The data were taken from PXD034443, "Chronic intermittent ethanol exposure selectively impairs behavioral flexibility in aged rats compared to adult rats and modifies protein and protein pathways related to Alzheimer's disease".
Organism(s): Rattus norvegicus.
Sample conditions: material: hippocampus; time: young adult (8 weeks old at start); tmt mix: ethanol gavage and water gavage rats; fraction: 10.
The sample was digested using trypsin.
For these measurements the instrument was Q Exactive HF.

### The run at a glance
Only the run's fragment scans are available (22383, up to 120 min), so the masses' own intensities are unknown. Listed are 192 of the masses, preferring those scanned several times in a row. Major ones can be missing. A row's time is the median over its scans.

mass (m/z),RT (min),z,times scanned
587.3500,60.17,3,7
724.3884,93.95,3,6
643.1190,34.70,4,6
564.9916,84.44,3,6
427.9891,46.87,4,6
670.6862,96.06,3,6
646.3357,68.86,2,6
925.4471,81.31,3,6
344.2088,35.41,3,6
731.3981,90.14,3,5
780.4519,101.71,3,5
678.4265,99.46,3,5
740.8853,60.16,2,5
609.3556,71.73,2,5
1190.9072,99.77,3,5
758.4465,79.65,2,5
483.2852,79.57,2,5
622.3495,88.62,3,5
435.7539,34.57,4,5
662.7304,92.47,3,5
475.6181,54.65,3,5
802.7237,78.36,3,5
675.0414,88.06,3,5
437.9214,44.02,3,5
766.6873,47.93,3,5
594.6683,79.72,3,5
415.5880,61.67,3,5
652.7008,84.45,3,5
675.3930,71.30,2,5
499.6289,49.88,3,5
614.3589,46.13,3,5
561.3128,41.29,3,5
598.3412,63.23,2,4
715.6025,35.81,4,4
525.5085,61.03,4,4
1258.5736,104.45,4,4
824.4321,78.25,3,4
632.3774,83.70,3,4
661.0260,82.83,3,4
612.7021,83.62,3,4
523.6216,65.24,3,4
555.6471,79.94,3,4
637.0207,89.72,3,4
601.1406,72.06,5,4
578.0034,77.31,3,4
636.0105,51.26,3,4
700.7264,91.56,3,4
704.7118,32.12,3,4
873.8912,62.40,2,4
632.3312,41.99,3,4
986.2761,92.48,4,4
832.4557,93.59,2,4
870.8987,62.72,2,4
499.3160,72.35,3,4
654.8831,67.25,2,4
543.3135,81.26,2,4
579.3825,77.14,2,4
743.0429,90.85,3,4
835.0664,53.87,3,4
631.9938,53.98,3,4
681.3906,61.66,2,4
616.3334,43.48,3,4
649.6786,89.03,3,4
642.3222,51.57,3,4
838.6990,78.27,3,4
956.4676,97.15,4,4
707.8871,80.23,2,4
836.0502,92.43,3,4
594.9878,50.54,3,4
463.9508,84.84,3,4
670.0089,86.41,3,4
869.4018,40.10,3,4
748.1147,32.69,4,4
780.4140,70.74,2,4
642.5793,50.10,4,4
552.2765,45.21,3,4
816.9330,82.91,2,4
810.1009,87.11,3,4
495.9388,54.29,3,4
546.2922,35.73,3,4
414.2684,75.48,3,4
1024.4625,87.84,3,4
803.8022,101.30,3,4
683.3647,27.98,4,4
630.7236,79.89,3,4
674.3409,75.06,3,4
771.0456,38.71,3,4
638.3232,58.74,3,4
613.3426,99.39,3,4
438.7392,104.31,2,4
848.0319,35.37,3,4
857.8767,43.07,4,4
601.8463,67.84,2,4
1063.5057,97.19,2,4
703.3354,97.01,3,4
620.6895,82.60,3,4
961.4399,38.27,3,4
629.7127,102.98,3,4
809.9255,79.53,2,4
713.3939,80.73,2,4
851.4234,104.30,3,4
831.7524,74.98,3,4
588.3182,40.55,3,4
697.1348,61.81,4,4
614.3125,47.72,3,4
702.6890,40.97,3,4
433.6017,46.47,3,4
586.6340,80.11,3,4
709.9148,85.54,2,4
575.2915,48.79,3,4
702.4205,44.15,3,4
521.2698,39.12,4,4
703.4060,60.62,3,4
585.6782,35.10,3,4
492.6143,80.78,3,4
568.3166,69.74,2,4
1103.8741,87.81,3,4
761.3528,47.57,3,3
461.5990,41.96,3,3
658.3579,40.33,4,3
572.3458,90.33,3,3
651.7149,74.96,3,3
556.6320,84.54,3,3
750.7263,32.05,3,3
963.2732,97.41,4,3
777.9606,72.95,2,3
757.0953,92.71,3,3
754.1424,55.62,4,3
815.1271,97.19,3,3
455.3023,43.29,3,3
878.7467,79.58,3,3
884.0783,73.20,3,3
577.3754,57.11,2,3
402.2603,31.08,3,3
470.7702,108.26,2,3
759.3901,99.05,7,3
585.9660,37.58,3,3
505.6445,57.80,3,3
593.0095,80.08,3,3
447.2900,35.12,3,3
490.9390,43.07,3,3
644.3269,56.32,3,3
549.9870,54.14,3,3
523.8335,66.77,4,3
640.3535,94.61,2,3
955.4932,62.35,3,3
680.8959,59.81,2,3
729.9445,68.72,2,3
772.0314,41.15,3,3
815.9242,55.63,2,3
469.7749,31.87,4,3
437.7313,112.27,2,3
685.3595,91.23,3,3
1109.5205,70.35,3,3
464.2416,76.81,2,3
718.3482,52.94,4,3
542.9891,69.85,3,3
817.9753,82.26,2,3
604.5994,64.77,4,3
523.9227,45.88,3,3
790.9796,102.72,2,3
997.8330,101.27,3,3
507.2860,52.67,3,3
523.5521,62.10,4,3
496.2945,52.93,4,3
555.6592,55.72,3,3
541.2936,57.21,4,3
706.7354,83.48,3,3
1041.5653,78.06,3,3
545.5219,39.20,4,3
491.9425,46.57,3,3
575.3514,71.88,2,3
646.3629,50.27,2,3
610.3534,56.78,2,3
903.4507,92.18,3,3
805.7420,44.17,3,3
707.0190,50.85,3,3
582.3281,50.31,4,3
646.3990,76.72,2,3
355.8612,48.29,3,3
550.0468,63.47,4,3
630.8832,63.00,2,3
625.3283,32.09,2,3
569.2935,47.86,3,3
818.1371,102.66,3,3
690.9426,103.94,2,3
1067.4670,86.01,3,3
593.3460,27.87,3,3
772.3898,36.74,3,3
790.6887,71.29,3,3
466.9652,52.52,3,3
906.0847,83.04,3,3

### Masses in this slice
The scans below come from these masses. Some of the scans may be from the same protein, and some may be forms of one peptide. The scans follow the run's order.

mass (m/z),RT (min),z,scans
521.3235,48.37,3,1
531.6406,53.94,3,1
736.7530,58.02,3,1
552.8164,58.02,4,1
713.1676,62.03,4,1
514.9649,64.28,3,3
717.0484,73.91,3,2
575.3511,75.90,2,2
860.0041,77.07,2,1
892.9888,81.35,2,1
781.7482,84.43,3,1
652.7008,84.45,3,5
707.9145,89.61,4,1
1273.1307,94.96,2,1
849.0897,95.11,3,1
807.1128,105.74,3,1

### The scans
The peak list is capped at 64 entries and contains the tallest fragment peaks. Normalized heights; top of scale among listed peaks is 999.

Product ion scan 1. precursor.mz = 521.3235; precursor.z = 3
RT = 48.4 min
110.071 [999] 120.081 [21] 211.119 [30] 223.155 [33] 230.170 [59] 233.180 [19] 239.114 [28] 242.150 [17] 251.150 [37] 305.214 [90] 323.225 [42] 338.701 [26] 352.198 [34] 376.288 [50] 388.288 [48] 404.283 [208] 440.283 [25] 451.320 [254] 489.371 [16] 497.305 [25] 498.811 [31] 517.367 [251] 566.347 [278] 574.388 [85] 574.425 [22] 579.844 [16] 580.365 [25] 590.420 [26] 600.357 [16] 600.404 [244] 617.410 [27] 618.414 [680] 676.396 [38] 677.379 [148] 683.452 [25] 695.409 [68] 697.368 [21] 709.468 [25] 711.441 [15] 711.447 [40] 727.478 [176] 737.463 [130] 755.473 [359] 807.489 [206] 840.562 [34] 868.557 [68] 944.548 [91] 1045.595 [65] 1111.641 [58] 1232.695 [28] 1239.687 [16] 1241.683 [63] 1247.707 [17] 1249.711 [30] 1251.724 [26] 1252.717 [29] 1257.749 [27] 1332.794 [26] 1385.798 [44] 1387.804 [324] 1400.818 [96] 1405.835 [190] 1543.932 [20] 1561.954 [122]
Peak identities:
immonium H	110.071
TH-CO internal	211.119
HL-CO internal	223.155
TH internal	239.114
LQ internal	242.150
HL internal	251.150
cleaved tag	305.214
y3-H2O^2	338.701
ITH internal	352.198
a1	376.288
b1	404.283
y1	451.320
a2	489.371
b6^2	498.811
b2	517.367
y2	566.347
y7^2	579.844
a3	590.420
b3-H2O	600.404
b3	618.414
y3-H2O	676.396
y3-NH3	677.379
a4	727.478
b4-H2O	737.463
b4	755.473
y4	807.489
a5	840.562
b5	868.557
y5	944.548
y6	1045.595
b7	1111.641
prec	1561.954
Ranking: {"[TMTpro]-VITHLQDK[TMTpro]": 0.99}
From: Golgin subfamily A member 1 (Golga1, A6JEW1)

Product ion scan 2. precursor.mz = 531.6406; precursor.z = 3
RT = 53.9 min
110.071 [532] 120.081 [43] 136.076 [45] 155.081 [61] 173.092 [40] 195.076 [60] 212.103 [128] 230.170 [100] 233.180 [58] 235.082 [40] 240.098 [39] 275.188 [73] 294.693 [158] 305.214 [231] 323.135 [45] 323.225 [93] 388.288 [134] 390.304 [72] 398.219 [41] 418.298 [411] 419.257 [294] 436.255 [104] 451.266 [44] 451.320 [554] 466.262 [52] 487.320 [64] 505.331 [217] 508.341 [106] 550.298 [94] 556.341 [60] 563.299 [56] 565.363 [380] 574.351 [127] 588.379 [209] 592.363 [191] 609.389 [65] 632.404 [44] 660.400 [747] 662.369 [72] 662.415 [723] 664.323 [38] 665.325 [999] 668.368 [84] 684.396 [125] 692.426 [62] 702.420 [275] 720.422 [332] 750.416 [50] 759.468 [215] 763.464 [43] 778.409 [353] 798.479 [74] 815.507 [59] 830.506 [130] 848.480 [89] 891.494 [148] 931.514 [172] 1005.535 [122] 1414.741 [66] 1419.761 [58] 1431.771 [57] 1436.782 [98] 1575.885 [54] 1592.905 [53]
Peak identities:
immonium H	110.071
y2^2	294.693
cleaved tag	305.214
b1	436.255
y1	451.320
b2	550.298
y2	588.379
b3	665.325
y3	702.420
a4	750.416
b4	778.409
y4-NH3	798.479
y4	815.507
b5	891.494
b6	1005.535
prec	1592.905
Ranking: {"[TMTpro]-MNDILNHK[TMTpro]": 0.99}
From: Bleomycin hydrolase (Blmh, P70645)

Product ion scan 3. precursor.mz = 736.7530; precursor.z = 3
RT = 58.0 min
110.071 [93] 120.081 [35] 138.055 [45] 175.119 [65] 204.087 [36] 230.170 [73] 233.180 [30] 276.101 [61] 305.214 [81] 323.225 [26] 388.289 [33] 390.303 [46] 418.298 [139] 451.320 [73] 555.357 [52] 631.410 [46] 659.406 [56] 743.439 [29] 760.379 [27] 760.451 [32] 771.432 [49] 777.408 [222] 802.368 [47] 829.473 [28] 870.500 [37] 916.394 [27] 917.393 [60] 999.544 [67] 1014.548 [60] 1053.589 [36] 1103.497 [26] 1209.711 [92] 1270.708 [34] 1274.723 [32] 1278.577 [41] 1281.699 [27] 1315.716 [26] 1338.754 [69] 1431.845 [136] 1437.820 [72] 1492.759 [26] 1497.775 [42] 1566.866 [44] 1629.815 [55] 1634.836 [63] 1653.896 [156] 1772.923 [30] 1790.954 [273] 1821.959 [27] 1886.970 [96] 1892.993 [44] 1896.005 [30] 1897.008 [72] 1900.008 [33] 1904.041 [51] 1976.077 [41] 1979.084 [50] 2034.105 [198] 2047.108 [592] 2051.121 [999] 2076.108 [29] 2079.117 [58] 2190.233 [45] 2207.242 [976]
Peak identities:
immonium H	110.071
immonium F	120.081
y1	175.119
cleaved tag	305.214
a1	390.303
b1	418.298
b2	555.357
EK[TMTpro]P internal	659.406
a4	743.439
y6-NH3	760.379
b4	771.432
y6	777.408
b5	870.500
b6	999.544
y7	1209.711
y8	1338.754
b7	1431.845
y9	1437.820
y10	1566.866
y11	1653.896
y12	1790.954
Ranking: {"[TMTpro]-LHSEVEK[TMTpro]PLMNFR": 0.99}
From: Growth arrest-specific protein 7 (Gas7, A0A8I5ZM72)

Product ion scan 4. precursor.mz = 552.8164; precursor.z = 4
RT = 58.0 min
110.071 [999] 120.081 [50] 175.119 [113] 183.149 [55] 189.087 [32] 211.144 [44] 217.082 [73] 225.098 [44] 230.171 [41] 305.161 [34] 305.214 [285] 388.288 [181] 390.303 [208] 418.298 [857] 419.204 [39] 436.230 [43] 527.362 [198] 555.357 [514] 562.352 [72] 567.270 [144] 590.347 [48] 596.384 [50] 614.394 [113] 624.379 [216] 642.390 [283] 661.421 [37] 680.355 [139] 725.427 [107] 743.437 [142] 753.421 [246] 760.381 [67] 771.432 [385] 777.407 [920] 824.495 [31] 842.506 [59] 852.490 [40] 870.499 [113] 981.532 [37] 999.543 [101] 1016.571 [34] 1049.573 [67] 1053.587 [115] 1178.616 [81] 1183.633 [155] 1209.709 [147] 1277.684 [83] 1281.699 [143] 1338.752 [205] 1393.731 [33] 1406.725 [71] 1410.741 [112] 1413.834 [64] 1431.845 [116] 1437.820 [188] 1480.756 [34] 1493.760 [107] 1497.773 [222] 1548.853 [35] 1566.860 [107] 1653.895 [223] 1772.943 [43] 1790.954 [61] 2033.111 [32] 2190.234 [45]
Same neutral mass as scan 3, in a different charge state and at about the same time. Shared peaks include that scan's y1, y6, y7, y8, y9, y10, y11 and y12.
Peak identities:
immonium H	110.071
immonium F	120.081
y1	175.119
PL-CO internal	183.149
SE-CO internal	189.087
PL internal	211.144
SE internal	217.082
HS internal	225.098
y2-NH3	305.161
cleaved tag	305.214
a1	390.303
b1	418.298
y3-NH3	419.204
y3	436.230
a2	527.362
b2	555.357
EK[TMTpro] internal	562.352
y4	567.270
a3	614.394
b3-H2O	624.379
b3	642.390
VEK[TMTpro] internal	661.421
y5	680.355
a4	743.437
b4-H2O	753.421
y6-NH3	760.381
b4	771.432
y6	777.407
a5	842.506
b5-H2O	852.490
b5	870.499
b6-H2O	981.532
b6	999.543
y7	1209.709
y8	1338.752
b7-H2O	1413.834
b7	1431.845
y9	1437.820
y10-H2O	1548.853
y10	1566.860
y11	1653.895
y12-H2O	1772.943
y12	1790.954
Ranking: {"[TMTpro]-LHSEVEK[TMTpro]PLMNFR": 0.99}
From: Growth arrest-specific protein 7 (Gas7, A0A8I5ZM72)

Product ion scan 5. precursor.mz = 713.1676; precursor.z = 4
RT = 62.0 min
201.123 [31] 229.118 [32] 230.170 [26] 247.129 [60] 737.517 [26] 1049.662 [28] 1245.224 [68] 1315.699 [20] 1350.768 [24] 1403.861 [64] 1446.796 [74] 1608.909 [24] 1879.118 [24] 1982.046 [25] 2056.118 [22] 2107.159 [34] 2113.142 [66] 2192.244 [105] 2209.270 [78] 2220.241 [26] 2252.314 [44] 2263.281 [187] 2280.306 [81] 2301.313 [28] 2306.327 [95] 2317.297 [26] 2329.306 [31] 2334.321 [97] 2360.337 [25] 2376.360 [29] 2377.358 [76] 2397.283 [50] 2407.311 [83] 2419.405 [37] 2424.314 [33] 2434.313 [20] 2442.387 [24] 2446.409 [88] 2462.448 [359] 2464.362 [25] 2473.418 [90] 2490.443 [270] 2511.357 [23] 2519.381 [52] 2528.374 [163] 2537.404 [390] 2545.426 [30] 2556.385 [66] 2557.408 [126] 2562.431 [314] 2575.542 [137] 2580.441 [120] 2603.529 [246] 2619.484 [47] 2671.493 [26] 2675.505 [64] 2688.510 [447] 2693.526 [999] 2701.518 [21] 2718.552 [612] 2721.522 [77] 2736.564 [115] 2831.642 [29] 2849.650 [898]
Peak identities:
y2-H2O	229.118
y2	247.129
b1	737.517
b5	1049.662
b21-H2O^2	1350.768
b8	1403.861
y14	1446.796
b13-NH3	1879.118
y20	2056.118
y21	2113.142
b16-NH3	2192.244
b16	2209.270
a17	2252.314
b17-NH3	2263.281
b17	2280.306
b18-NH3	2360.337
b18	2377.358
a19	2462.448
b19-NH3	2473.418
b19	2490.443
a20	2575.542
b20	2603.529
b21-NH3	2701.518
b21	2718.552
prec	2849.650
Ranking: {"[TMTpro]-K[TMTpro]GPASPTRPAAPRPSEAPLLDL": 0.90}
From: dynamin GTPase (Dnm1, A0A8I6AHJ0)

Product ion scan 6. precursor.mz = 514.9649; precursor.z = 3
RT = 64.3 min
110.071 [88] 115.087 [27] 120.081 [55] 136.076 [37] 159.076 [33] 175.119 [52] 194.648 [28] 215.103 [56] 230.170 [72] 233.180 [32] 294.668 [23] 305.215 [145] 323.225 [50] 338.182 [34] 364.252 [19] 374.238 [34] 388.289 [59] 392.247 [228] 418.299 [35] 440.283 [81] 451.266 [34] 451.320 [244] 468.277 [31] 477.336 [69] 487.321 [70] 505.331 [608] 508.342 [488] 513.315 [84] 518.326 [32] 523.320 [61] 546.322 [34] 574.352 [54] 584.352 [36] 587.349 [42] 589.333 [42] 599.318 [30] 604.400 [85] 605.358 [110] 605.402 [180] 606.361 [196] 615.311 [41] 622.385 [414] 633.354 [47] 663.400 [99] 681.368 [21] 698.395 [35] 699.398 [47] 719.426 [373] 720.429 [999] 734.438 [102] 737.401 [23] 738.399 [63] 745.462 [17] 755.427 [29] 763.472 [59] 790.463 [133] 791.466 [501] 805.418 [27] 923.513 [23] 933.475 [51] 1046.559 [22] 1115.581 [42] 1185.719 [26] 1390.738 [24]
Peak identities:
cleaved tag	305.215
b1	418.299
y1	451.320
a2	477.336
b2-H2O	487.321
b2	505.331
b3	604.400
b4	719.426
Ranking: {"[TMTpro]-LSVDC[Carbamidomethyl]VNK[TMTpro]": 0.60}
From: Synaptoporin (Synpr, A0A8I5ZK40), if the peptide is right

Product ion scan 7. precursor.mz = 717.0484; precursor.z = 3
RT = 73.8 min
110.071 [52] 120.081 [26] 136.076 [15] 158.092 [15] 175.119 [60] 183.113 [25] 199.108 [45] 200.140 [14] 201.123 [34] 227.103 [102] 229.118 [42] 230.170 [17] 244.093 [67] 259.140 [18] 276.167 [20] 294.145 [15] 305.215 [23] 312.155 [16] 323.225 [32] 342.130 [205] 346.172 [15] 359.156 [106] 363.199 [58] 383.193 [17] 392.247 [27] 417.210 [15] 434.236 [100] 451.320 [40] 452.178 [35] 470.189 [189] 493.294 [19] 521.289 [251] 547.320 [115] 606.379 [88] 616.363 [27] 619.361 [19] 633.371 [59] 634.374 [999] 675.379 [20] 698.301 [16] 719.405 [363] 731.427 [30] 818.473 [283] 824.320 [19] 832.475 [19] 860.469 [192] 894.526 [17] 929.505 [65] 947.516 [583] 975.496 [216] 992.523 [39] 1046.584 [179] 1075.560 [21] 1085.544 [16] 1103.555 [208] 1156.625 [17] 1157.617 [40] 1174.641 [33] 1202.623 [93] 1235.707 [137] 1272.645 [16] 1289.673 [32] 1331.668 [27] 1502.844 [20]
Peak identities:
y1-NH3	158.092
y1	175.119
VT-H2O internal	183.113
PE-CO internal	199.108
VT internal	201.123
PE internal	227.103
VE internal	229.118
DQ internal	244.093
y2-NH3	259.140
y2	276.167
cleaved tag	305.215
PED internal	342.130
y3-NH3	346.172
y3	363.199
b1	392.247
y4-NH3	417.210
y4	434.236
PEDQ internal	470.189
a2	493.294
b2	521.289
y5	547.320
a3	606.379
b3-H2O	616.363
b3	634.374
PEDQVE internal	698.301
y7	719.405
b4	731.427
y8	818.473
a5	832.475
b5	860.469
y9-H2O	929.505
y9	947.516
b6	975.496
y10	1046.584
a7	1075.560
b7-H2O	1085.544
b7	1103.555
y11-H2O	1156.625
y11-NH3	1157.617
y11	1174.641
b8	1202.623
y12-NH3	1272.645
y12	1289.673
b9	1331.668
Ranking: {"[TMTpro]-SELPEDQVEVTALASTR": 0.99}
From: Diacylglycerol lipase-alpha (Dagla, Q5YLM1)

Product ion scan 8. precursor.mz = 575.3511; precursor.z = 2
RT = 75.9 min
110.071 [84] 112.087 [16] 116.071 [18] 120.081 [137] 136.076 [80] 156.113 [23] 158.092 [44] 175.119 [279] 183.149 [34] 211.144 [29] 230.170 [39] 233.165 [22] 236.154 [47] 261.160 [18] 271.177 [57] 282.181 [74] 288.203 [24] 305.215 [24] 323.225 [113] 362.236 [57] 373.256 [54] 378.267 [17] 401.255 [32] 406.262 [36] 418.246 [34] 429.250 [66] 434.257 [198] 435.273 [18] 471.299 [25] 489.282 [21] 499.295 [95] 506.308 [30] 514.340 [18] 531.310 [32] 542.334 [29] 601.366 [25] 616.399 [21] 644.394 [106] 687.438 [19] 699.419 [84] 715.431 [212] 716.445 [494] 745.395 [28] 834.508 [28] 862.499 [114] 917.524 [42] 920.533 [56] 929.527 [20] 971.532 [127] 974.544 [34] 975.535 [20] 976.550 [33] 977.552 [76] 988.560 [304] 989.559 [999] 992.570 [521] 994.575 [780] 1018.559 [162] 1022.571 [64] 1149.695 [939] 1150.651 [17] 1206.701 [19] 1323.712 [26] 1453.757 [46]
Peak identities:
immonium R-NH3	112.087
immonium F	120.081
y1-NH3	158.092
y1	175.119
y2-NH3	271.177
PLA internal	282.181
y2	288.203
cleaved tag	305.215
a1	406.262
y3-NH3	418.246
PLAF internal	429.250
b1	434.257
y3	435.273
y4-NH3	489.282
y4	506.308
b2	531.310
PLAFL internal	542.334
a3	616.399
b3	644.394
a4	687.438
y6-NH3	699.419
b4	715.431
y6	716.445
a5	834.508
b5	862.499
prec	1149.695
Ranking: {"[TMTpro]-EPLAFLR": 0.99}
From: Synaptoporin (Synpr, A0A8I5ZK40)

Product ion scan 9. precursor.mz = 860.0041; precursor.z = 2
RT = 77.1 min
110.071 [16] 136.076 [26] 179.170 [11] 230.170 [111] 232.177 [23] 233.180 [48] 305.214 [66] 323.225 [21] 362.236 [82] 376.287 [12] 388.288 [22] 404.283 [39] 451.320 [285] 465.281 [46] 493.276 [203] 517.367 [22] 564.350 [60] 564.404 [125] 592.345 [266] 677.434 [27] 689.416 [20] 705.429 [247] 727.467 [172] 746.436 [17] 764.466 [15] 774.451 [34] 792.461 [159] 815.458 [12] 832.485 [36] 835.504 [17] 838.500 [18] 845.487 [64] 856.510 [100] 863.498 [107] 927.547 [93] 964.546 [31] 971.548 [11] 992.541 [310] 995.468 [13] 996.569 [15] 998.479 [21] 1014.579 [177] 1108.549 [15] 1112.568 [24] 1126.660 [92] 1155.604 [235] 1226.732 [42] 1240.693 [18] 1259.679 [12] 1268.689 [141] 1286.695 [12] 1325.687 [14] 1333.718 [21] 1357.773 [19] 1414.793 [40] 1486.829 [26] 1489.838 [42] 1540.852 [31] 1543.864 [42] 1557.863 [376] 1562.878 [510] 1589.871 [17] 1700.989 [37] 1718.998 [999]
Peak identities:
immonium Y	136.076
cleaved tag	305.214
b1	362.236
y1	451.320
a2	465.281
b2	493.276
a3	564.350
y2	564.404
b3	592.345
a4	677.434
b4	705.429
y3	727.467
a5	764.466
b5-H2O	774.451
b5	792.461
a6	835.504
y4-H2O	838.500
b6-H2O	845.487
y4	856.510
b6	863.498
y5	927.547
a7	964.546
b7	992.541
y6-H2O	996.569
y6	1014.579
b8	1155.604
y8	1226.732
a9	1240.693
b9	1268.689
y9	1357.773
prec	1718.998
Ranking: {"[TMTpro]-GMVLSAEYIK[TMTpro]": 0.99}
From: Diacylglycerol lipase-alpha (Dagla, Q5YLM1)

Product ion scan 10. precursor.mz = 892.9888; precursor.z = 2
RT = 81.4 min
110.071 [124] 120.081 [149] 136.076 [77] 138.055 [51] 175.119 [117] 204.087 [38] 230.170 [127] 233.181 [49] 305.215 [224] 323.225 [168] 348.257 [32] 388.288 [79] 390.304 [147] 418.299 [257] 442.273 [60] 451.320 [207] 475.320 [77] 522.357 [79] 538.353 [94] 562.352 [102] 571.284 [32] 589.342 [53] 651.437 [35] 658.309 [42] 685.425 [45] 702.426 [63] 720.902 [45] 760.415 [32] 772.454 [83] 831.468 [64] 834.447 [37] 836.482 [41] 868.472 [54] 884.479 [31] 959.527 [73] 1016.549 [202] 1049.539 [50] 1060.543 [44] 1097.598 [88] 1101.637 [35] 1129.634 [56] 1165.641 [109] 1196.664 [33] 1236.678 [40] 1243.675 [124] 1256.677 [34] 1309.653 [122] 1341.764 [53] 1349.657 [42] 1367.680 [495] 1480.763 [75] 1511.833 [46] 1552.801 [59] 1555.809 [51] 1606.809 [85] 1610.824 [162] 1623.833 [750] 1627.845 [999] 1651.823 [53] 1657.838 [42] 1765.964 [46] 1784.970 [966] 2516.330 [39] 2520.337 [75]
Peak identities:
immonium F	120.081
immonium Y	136.076
y1	175.119
cleaved tag	305.215
a1	390.304
b1	418.299
b2	475.320
y5-NH3	571.284
y7	834.447
b5	836.482
y9	1049.539
b7	1097.598
b8	1196.664
y11	1309.653
y12-NH3	1349.657
Ranking: {"[TMTpro]-IGPYTNFVNIGER as its M+1 isotope": 0.95}
From: Methionine synthase (Mtr, Q9Z2Q4)

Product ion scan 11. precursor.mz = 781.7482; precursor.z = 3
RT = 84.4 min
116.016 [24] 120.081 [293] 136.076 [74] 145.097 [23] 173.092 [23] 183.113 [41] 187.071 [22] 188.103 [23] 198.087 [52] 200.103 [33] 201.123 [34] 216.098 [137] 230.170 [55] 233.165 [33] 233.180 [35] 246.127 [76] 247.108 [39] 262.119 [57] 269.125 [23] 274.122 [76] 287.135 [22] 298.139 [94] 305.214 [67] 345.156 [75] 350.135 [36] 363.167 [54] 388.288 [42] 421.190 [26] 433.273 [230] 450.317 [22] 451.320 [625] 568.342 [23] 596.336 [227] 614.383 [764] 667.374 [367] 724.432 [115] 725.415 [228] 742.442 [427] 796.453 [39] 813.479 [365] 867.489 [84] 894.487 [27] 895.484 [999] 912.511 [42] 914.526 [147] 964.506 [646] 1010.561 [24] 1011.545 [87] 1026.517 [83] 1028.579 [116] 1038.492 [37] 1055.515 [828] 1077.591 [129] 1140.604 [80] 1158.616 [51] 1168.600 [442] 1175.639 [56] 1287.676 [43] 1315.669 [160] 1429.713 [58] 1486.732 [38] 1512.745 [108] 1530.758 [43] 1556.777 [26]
Peak identities:
immonium F	120.081
immonium Y	136.076
TA-CO internal	145.097
TA internal	173.092
AD internal	187.071
NT-CO internal	188.103
NT-H2O internal	198.087
AQ internal	200.103
NT internal	216.098
IC[Carbamidomethyl]-CO internal	246.127
FN internal	262.119
NTA-H2O internal	269.125
IC[Carbamidomethyl] internal	274.122
NTA internal	287.135
cleaved tag	305.214
FNT-H2O internal	345.156
YAD internal	350.135
FNT internal	363.167
C[Carbamidomethyl]LF internal	421.190
b1	433.273
y1	451.320
a2	568.342
b2	596.336
y2	614.383
b3	667.374
y3-H2O	724.432
y3-NH3	725.415
y3	742.442
y4-NH3	796.453
y4	813.479
a5	867.489
b5	895.484
y5	914.526
y6-H2O	1010.561
y6-NH3	1011.545
y6	1028.579
b6-NH3	1038.492
b6	1055.515
a7	1140.604
y7-NH3	1158.616
b7	1168.600
y7	1175.639
a8	1287.676
b8	1315.669
b9	1429.713
b10-H2O	1512.745
b10	1530.758
Ranking: {"[TMTpro]-QYADIC[Carbamidomethyl]LFNTAQYK[TMTpro]": 0.99}
From: Beta-arrestin-1 (Arrb1, P29066)

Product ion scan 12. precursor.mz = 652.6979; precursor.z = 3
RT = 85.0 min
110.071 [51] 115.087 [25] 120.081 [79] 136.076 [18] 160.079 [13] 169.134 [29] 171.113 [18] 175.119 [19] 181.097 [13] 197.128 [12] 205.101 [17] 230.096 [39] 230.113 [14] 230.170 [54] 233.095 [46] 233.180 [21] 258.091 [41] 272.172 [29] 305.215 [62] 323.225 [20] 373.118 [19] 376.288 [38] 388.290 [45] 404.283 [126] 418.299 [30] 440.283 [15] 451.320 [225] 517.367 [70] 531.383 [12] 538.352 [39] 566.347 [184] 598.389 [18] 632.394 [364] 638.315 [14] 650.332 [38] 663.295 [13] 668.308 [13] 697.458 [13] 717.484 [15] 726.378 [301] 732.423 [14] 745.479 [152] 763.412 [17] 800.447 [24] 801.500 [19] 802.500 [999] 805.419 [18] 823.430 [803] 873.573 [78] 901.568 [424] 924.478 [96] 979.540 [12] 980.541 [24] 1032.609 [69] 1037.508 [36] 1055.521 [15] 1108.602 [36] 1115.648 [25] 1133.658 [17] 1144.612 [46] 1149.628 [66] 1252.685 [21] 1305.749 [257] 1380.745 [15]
Peak identities:
LG internal	171.113
MT-CO internal	205.101
PC[Carbamidomethyl]-CO internal	230.096
MT internal	233.095
PC[Carbamidomethyl] internal	258.091
cleaved tag	305.215
PC[Carbamidomethyl]D internal	373.118
a1	376.288
b1	404.283
y1	451.320
b2	517.367
y2	566.347
b3	632.394
a4	717.484
y3	726.378
b4	745.479
b5	802.500
y4-H2O	805.419
y4	823.430
a6	873.573
b6	901.568
y5	924.478
b7	1032.609
y6-H2O	1037.508
y6	1055.521
b8-H2O	1115.648
b8	1133.658
Ranking: {"[TMTpro]-VIDLGVMTPC[Carbamidomethyl]DK[TMTpro]": 0.99}
From: Methionine synthase (Mtr, Q9Z2Q4)

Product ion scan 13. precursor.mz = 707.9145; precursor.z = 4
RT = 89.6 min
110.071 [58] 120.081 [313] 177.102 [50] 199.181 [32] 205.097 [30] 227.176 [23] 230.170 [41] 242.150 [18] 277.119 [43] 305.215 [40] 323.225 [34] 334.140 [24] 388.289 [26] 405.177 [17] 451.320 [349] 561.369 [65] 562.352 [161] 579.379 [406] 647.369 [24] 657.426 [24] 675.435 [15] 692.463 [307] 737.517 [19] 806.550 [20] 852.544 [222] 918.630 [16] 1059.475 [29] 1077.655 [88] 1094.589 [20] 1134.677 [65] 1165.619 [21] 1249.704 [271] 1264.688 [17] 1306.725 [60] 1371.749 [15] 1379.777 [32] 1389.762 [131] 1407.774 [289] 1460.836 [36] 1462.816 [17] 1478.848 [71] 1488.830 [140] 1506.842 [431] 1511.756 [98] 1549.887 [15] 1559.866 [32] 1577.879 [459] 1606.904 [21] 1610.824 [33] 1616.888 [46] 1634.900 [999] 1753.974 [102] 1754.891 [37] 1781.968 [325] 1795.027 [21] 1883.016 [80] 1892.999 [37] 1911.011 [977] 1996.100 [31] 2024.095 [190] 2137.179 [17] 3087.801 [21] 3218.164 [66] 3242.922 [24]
Peak identities:
immonium F	120.081
GF-CO internal	177.102
LL-CO internal	199.181
GF internal	205.097
LL internal	227.176
LQ internal	242.150
FE internal	277.119
cleaved tag	305.215
GFE internal	334.140
AGFE internal	405.177
y1	451.320
y2-H2O	561.369
y2-NH3	562.352
y2	579.379
y3-NH3	675.435
y3	692.463
b1	737.517
b2	852.544
y5	918.630
b4	1077.655
b5	1134.677
b6	1249.704
b7	1306.725
a8	1379.777
b8-H2O	1389.762
b8	1407.774
a9	1478.848
b9-H2O	1488.830
b9	1506.842
a10	1549.887
b10-H2O	1559.866
b10	1577.879
a11	1606.904
b11-H2O	1616.888
b11	1634.900
a12	1753.974
b12	1781.968
a13	1883.016
b13-H2O	1892.999
b13	1911.011
a14	1996.100
b14	2024.095
b15	2137.179
Ranking: {"[TMTpro]-K[TMTpro]DPQGN[Deamidated]GTVAGFELLLQK[TMTpro]": 0.99}
From: Growth arrest-specific protein 7 (Gas7, A0A8I5ZM72)

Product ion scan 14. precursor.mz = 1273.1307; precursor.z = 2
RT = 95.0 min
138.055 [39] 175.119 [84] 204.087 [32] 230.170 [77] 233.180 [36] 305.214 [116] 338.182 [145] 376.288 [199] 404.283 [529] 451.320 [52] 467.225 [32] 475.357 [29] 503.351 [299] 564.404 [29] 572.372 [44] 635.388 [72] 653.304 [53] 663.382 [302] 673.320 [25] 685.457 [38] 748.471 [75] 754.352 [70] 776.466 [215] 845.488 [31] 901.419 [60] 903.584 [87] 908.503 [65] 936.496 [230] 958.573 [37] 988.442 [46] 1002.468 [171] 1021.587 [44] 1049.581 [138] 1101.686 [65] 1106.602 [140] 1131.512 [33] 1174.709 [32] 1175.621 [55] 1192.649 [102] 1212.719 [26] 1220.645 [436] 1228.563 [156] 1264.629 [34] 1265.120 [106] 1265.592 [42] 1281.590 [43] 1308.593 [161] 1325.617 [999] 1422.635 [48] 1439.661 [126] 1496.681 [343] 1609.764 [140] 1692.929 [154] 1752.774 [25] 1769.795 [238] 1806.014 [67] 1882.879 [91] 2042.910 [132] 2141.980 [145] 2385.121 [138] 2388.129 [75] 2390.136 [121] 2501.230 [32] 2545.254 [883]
Peak identities:
y1	175.119
cleaved tag	305.214
y2	338.182
a1	376.288
b1	404.283
y3	467.225
a2	475.357
b2	503.351
a3	635.388
y4	653.304
b3	663.382
PPETFT internal	673.320
a4	748.471
y5	754.352
b4	776.466
y6	901.419
a5	908.503
b5	936.496
y7	1002.468
a6	1021.587
b6	1049.581
b7	1106.602
y8	1131.512
a8	1192.649
b8	1220.645
y9	1228.563
y10-NH3	1308.593
y10	1325.617
y11-NH3	1422.635
y11	1439.661
y12	1496.681
y13	1609.764
y14-NH3	1752.774
y14	1769.795
y15	1882.879
y16	2042.910
y17	2141.980
prec	2545.254
Ranking: {"[TMTpro]-VVC[Carbamidomethyl]IC[Carbamidomethyl]LGNPPETFTWEYR": 0.99}
From: Bleomycin hydrolase (Blmh, P70645)

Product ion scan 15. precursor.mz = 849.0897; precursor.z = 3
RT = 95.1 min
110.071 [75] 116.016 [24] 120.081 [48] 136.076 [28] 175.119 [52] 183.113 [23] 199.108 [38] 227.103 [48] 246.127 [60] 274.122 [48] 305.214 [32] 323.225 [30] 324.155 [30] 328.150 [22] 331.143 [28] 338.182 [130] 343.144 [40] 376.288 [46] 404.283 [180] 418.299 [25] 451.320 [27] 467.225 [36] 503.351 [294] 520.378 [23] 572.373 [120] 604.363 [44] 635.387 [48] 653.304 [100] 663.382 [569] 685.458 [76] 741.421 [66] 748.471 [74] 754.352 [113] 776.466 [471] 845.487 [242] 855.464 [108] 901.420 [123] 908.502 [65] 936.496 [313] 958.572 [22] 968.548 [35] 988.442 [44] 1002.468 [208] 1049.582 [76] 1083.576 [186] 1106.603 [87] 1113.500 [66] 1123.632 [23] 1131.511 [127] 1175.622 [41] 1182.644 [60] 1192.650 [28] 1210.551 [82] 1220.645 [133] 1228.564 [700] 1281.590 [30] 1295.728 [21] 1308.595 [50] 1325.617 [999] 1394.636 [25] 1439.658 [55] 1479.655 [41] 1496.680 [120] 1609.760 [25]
The same neutral mass as scan 14, at another charge and at about the same time. Shared peaks include that scan's y6, y7, y8, y9, y10, y11, y12 and y13.
Peak identities:
immonium F	120.081
immonium Y	136.076
y1	175.119
PE-CO internal	199.108
PE internal	227.103
C[Carbamidomethyl]I-CO internal	246.127
C[Carbamidomethyl]I internal	274.122
cleaved tag	305.214
PPE internal	324.155
PET internal	328.150
C[Carbamidomethyl]LG internal	331.143
y2	338.182
a1	376.288
b1	404.283
y3	467.225
b2	503.351
a3	635.387
y4	653.304
b3	663.382
a4	748.471
y5	754.352
b4	776.466
y6	901.420
a5	908.502
b5	936.496
y7	1002.468
b6	1049.582
b7	1106.603
y8-H2O	1113.500
y8	1131.511
a8	1192.650
y9-H2O	1210.551
b8	1220.645
y9	1228.564
y10-NH3	1308.595
y10	1325.617
y11	1439.658
y12-NH3	1479.655
y12	1496.680
y13	1609.760
Ranking: {"[TMTpro]-VVC[Carbamidomethyl]IC[Carbamidomethyl]LGNPPETFTWEYR": 0.99}
From: Bleomycin hydrolase (Blmh, P70645)

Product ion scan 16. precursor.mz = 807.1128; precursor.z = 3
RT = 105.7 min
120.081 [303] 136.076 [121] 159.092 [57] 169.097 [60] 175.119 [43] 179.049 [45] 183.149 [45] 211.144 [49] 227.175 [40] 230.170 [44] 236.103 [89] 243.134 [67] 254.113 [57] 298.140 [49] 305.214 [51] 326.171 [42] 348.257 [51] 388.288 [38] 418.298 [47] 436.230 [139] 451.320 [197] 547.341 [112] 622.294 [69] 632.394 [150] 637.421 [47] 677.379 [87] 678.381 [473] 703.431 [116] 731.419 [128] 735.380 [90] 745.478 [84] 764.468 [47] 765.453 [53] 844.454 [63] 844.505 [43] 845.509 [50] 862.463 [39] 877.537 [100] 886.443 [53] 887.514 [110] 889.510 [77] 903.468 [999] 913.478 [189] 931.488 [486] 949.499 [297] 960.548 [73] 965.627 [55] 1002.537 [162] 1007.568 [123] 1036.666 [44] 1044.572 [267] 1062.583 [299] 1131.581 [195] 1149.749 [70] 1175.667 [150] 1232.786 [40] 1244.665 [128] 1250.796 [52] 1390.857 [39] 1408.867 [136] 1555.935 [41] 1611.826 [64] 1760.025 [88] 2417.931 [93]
Peak identities:
immonium F	120.081
PA internal	169.097
y1	175.119
LL internal	227.175
LE internal	243.134
cleaved tag	305.214
EVP internal	326.171
b1	418.298
y3	436.230
b2	547.341
y5	622.294
b3	678.381
y6	735.380
b5-H2O	844.454
b5	862.463
y8-NH3	886.443
y8	903.468
b6-H2O	931.488
b6	949.499
y9	1002.537
b7-H2O	1044.572
b7	1062.583
y10	1131.581
b8	1175.667
y11	1244.665
Ranking: {"[TMTpro]-LEMPSSLLLEVPALADFNR": 0.99}
From: Dystrophin (Dmd, P11530)

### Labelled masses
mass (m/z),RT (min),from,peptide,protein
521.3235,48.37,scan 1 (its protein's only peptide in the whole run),[TMTpro]-VITHLQDK[TMTpro],Golga1 (rests on one peptide)
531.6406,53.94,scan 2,[TMTpro]-MNDILNHK[TMTpro],Blmh
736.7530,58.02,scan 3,[TMTpro]-LHSEVEK[TMTpro]PLMNFR,Gas7
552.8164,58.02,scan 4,[TMTpro]-LHSEVEK[TMTpro]PLMNFR,Gas7
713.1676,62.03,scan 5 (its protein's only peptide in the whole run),[TMTpro]-K[TMTpro]GPASPTRPAAPRPSEAPLLDL,Dnm1 (rests on one peptide)
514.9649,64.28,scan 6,[TMTpro]-LSVDC[Carbamidomethyl]VNK[TMTpro] (uncertain),"Synpr, if the peptide is right"
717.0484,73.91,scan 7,[TMTpro]-SELPEDQVEVTALASTR,Dagla
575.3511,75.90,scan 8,[TMTpro]-EPLAFLR,Synpr
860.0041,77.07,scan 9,[TMTpro]-GMVLSAEYIK[TMTpro],Dagla
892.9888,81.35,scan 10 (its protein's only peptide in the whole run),[TMTpro]-IGPYTNFVNIGER as its M+1 isotope,Mtr (rests on one peptide)
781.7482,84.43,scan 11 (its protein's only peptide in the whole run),[TMTpro]-QYADIC[Carbamidomethyl]LFNTAQYK[TMTpro],Arrb1 (rests on one peptide)
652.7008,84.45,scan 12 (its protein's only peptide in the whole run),[TMTpro]-VIDLGVMTPC[Carbamidomethyl]DK[TMTpro],Mtr (rests on one peptide)
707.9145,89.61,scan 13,[TMTpro]-K[TMTpro]DPQGN[Deamidated]GTVAGFELLLQK[TMTpro],Gas7
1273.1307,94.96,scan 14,[TMTpro]-VVC[Carbamidomethyl]IC[Carbamidomethyl]LGNPPETFTWEYR,Blmh
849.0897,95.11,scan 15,[TMTpro]-VVC[Carbamidomethyl]IC[Carbamidomethyl]LGNPPETFTWEYR,Blmh
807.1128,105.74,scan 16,[TMTpro]-LEMPSSLLLEVPALADFNR,Dmd

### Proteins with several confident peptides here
- Scans 2, 14 and 15: 2 peptides of Bleomycin hydrolase (Blmh, P70645). These scans cover residues 177-184 and 219-236 of its 454 residues.
- Scans 3, 4 and 13: 2 peptides of Growth arrest-specific protein 7 (Gas7, A0A8I5ZM72). These scans cover residues 209-226 and 296-308 of its 476 residues.
- Scans 7 and 9: 2 peptides of Diacylglycerol lipase-alpha (Dagla, Q5YLM1). These scans cover residues 431-440 and 566-582 of its 1044 residues.
- Scans 10 and 12: 2 peptides of Methionine synthase (Mtr, Q9Z2Q4). These scans cover residues 353-365 and 791-802 of its 1253 residues.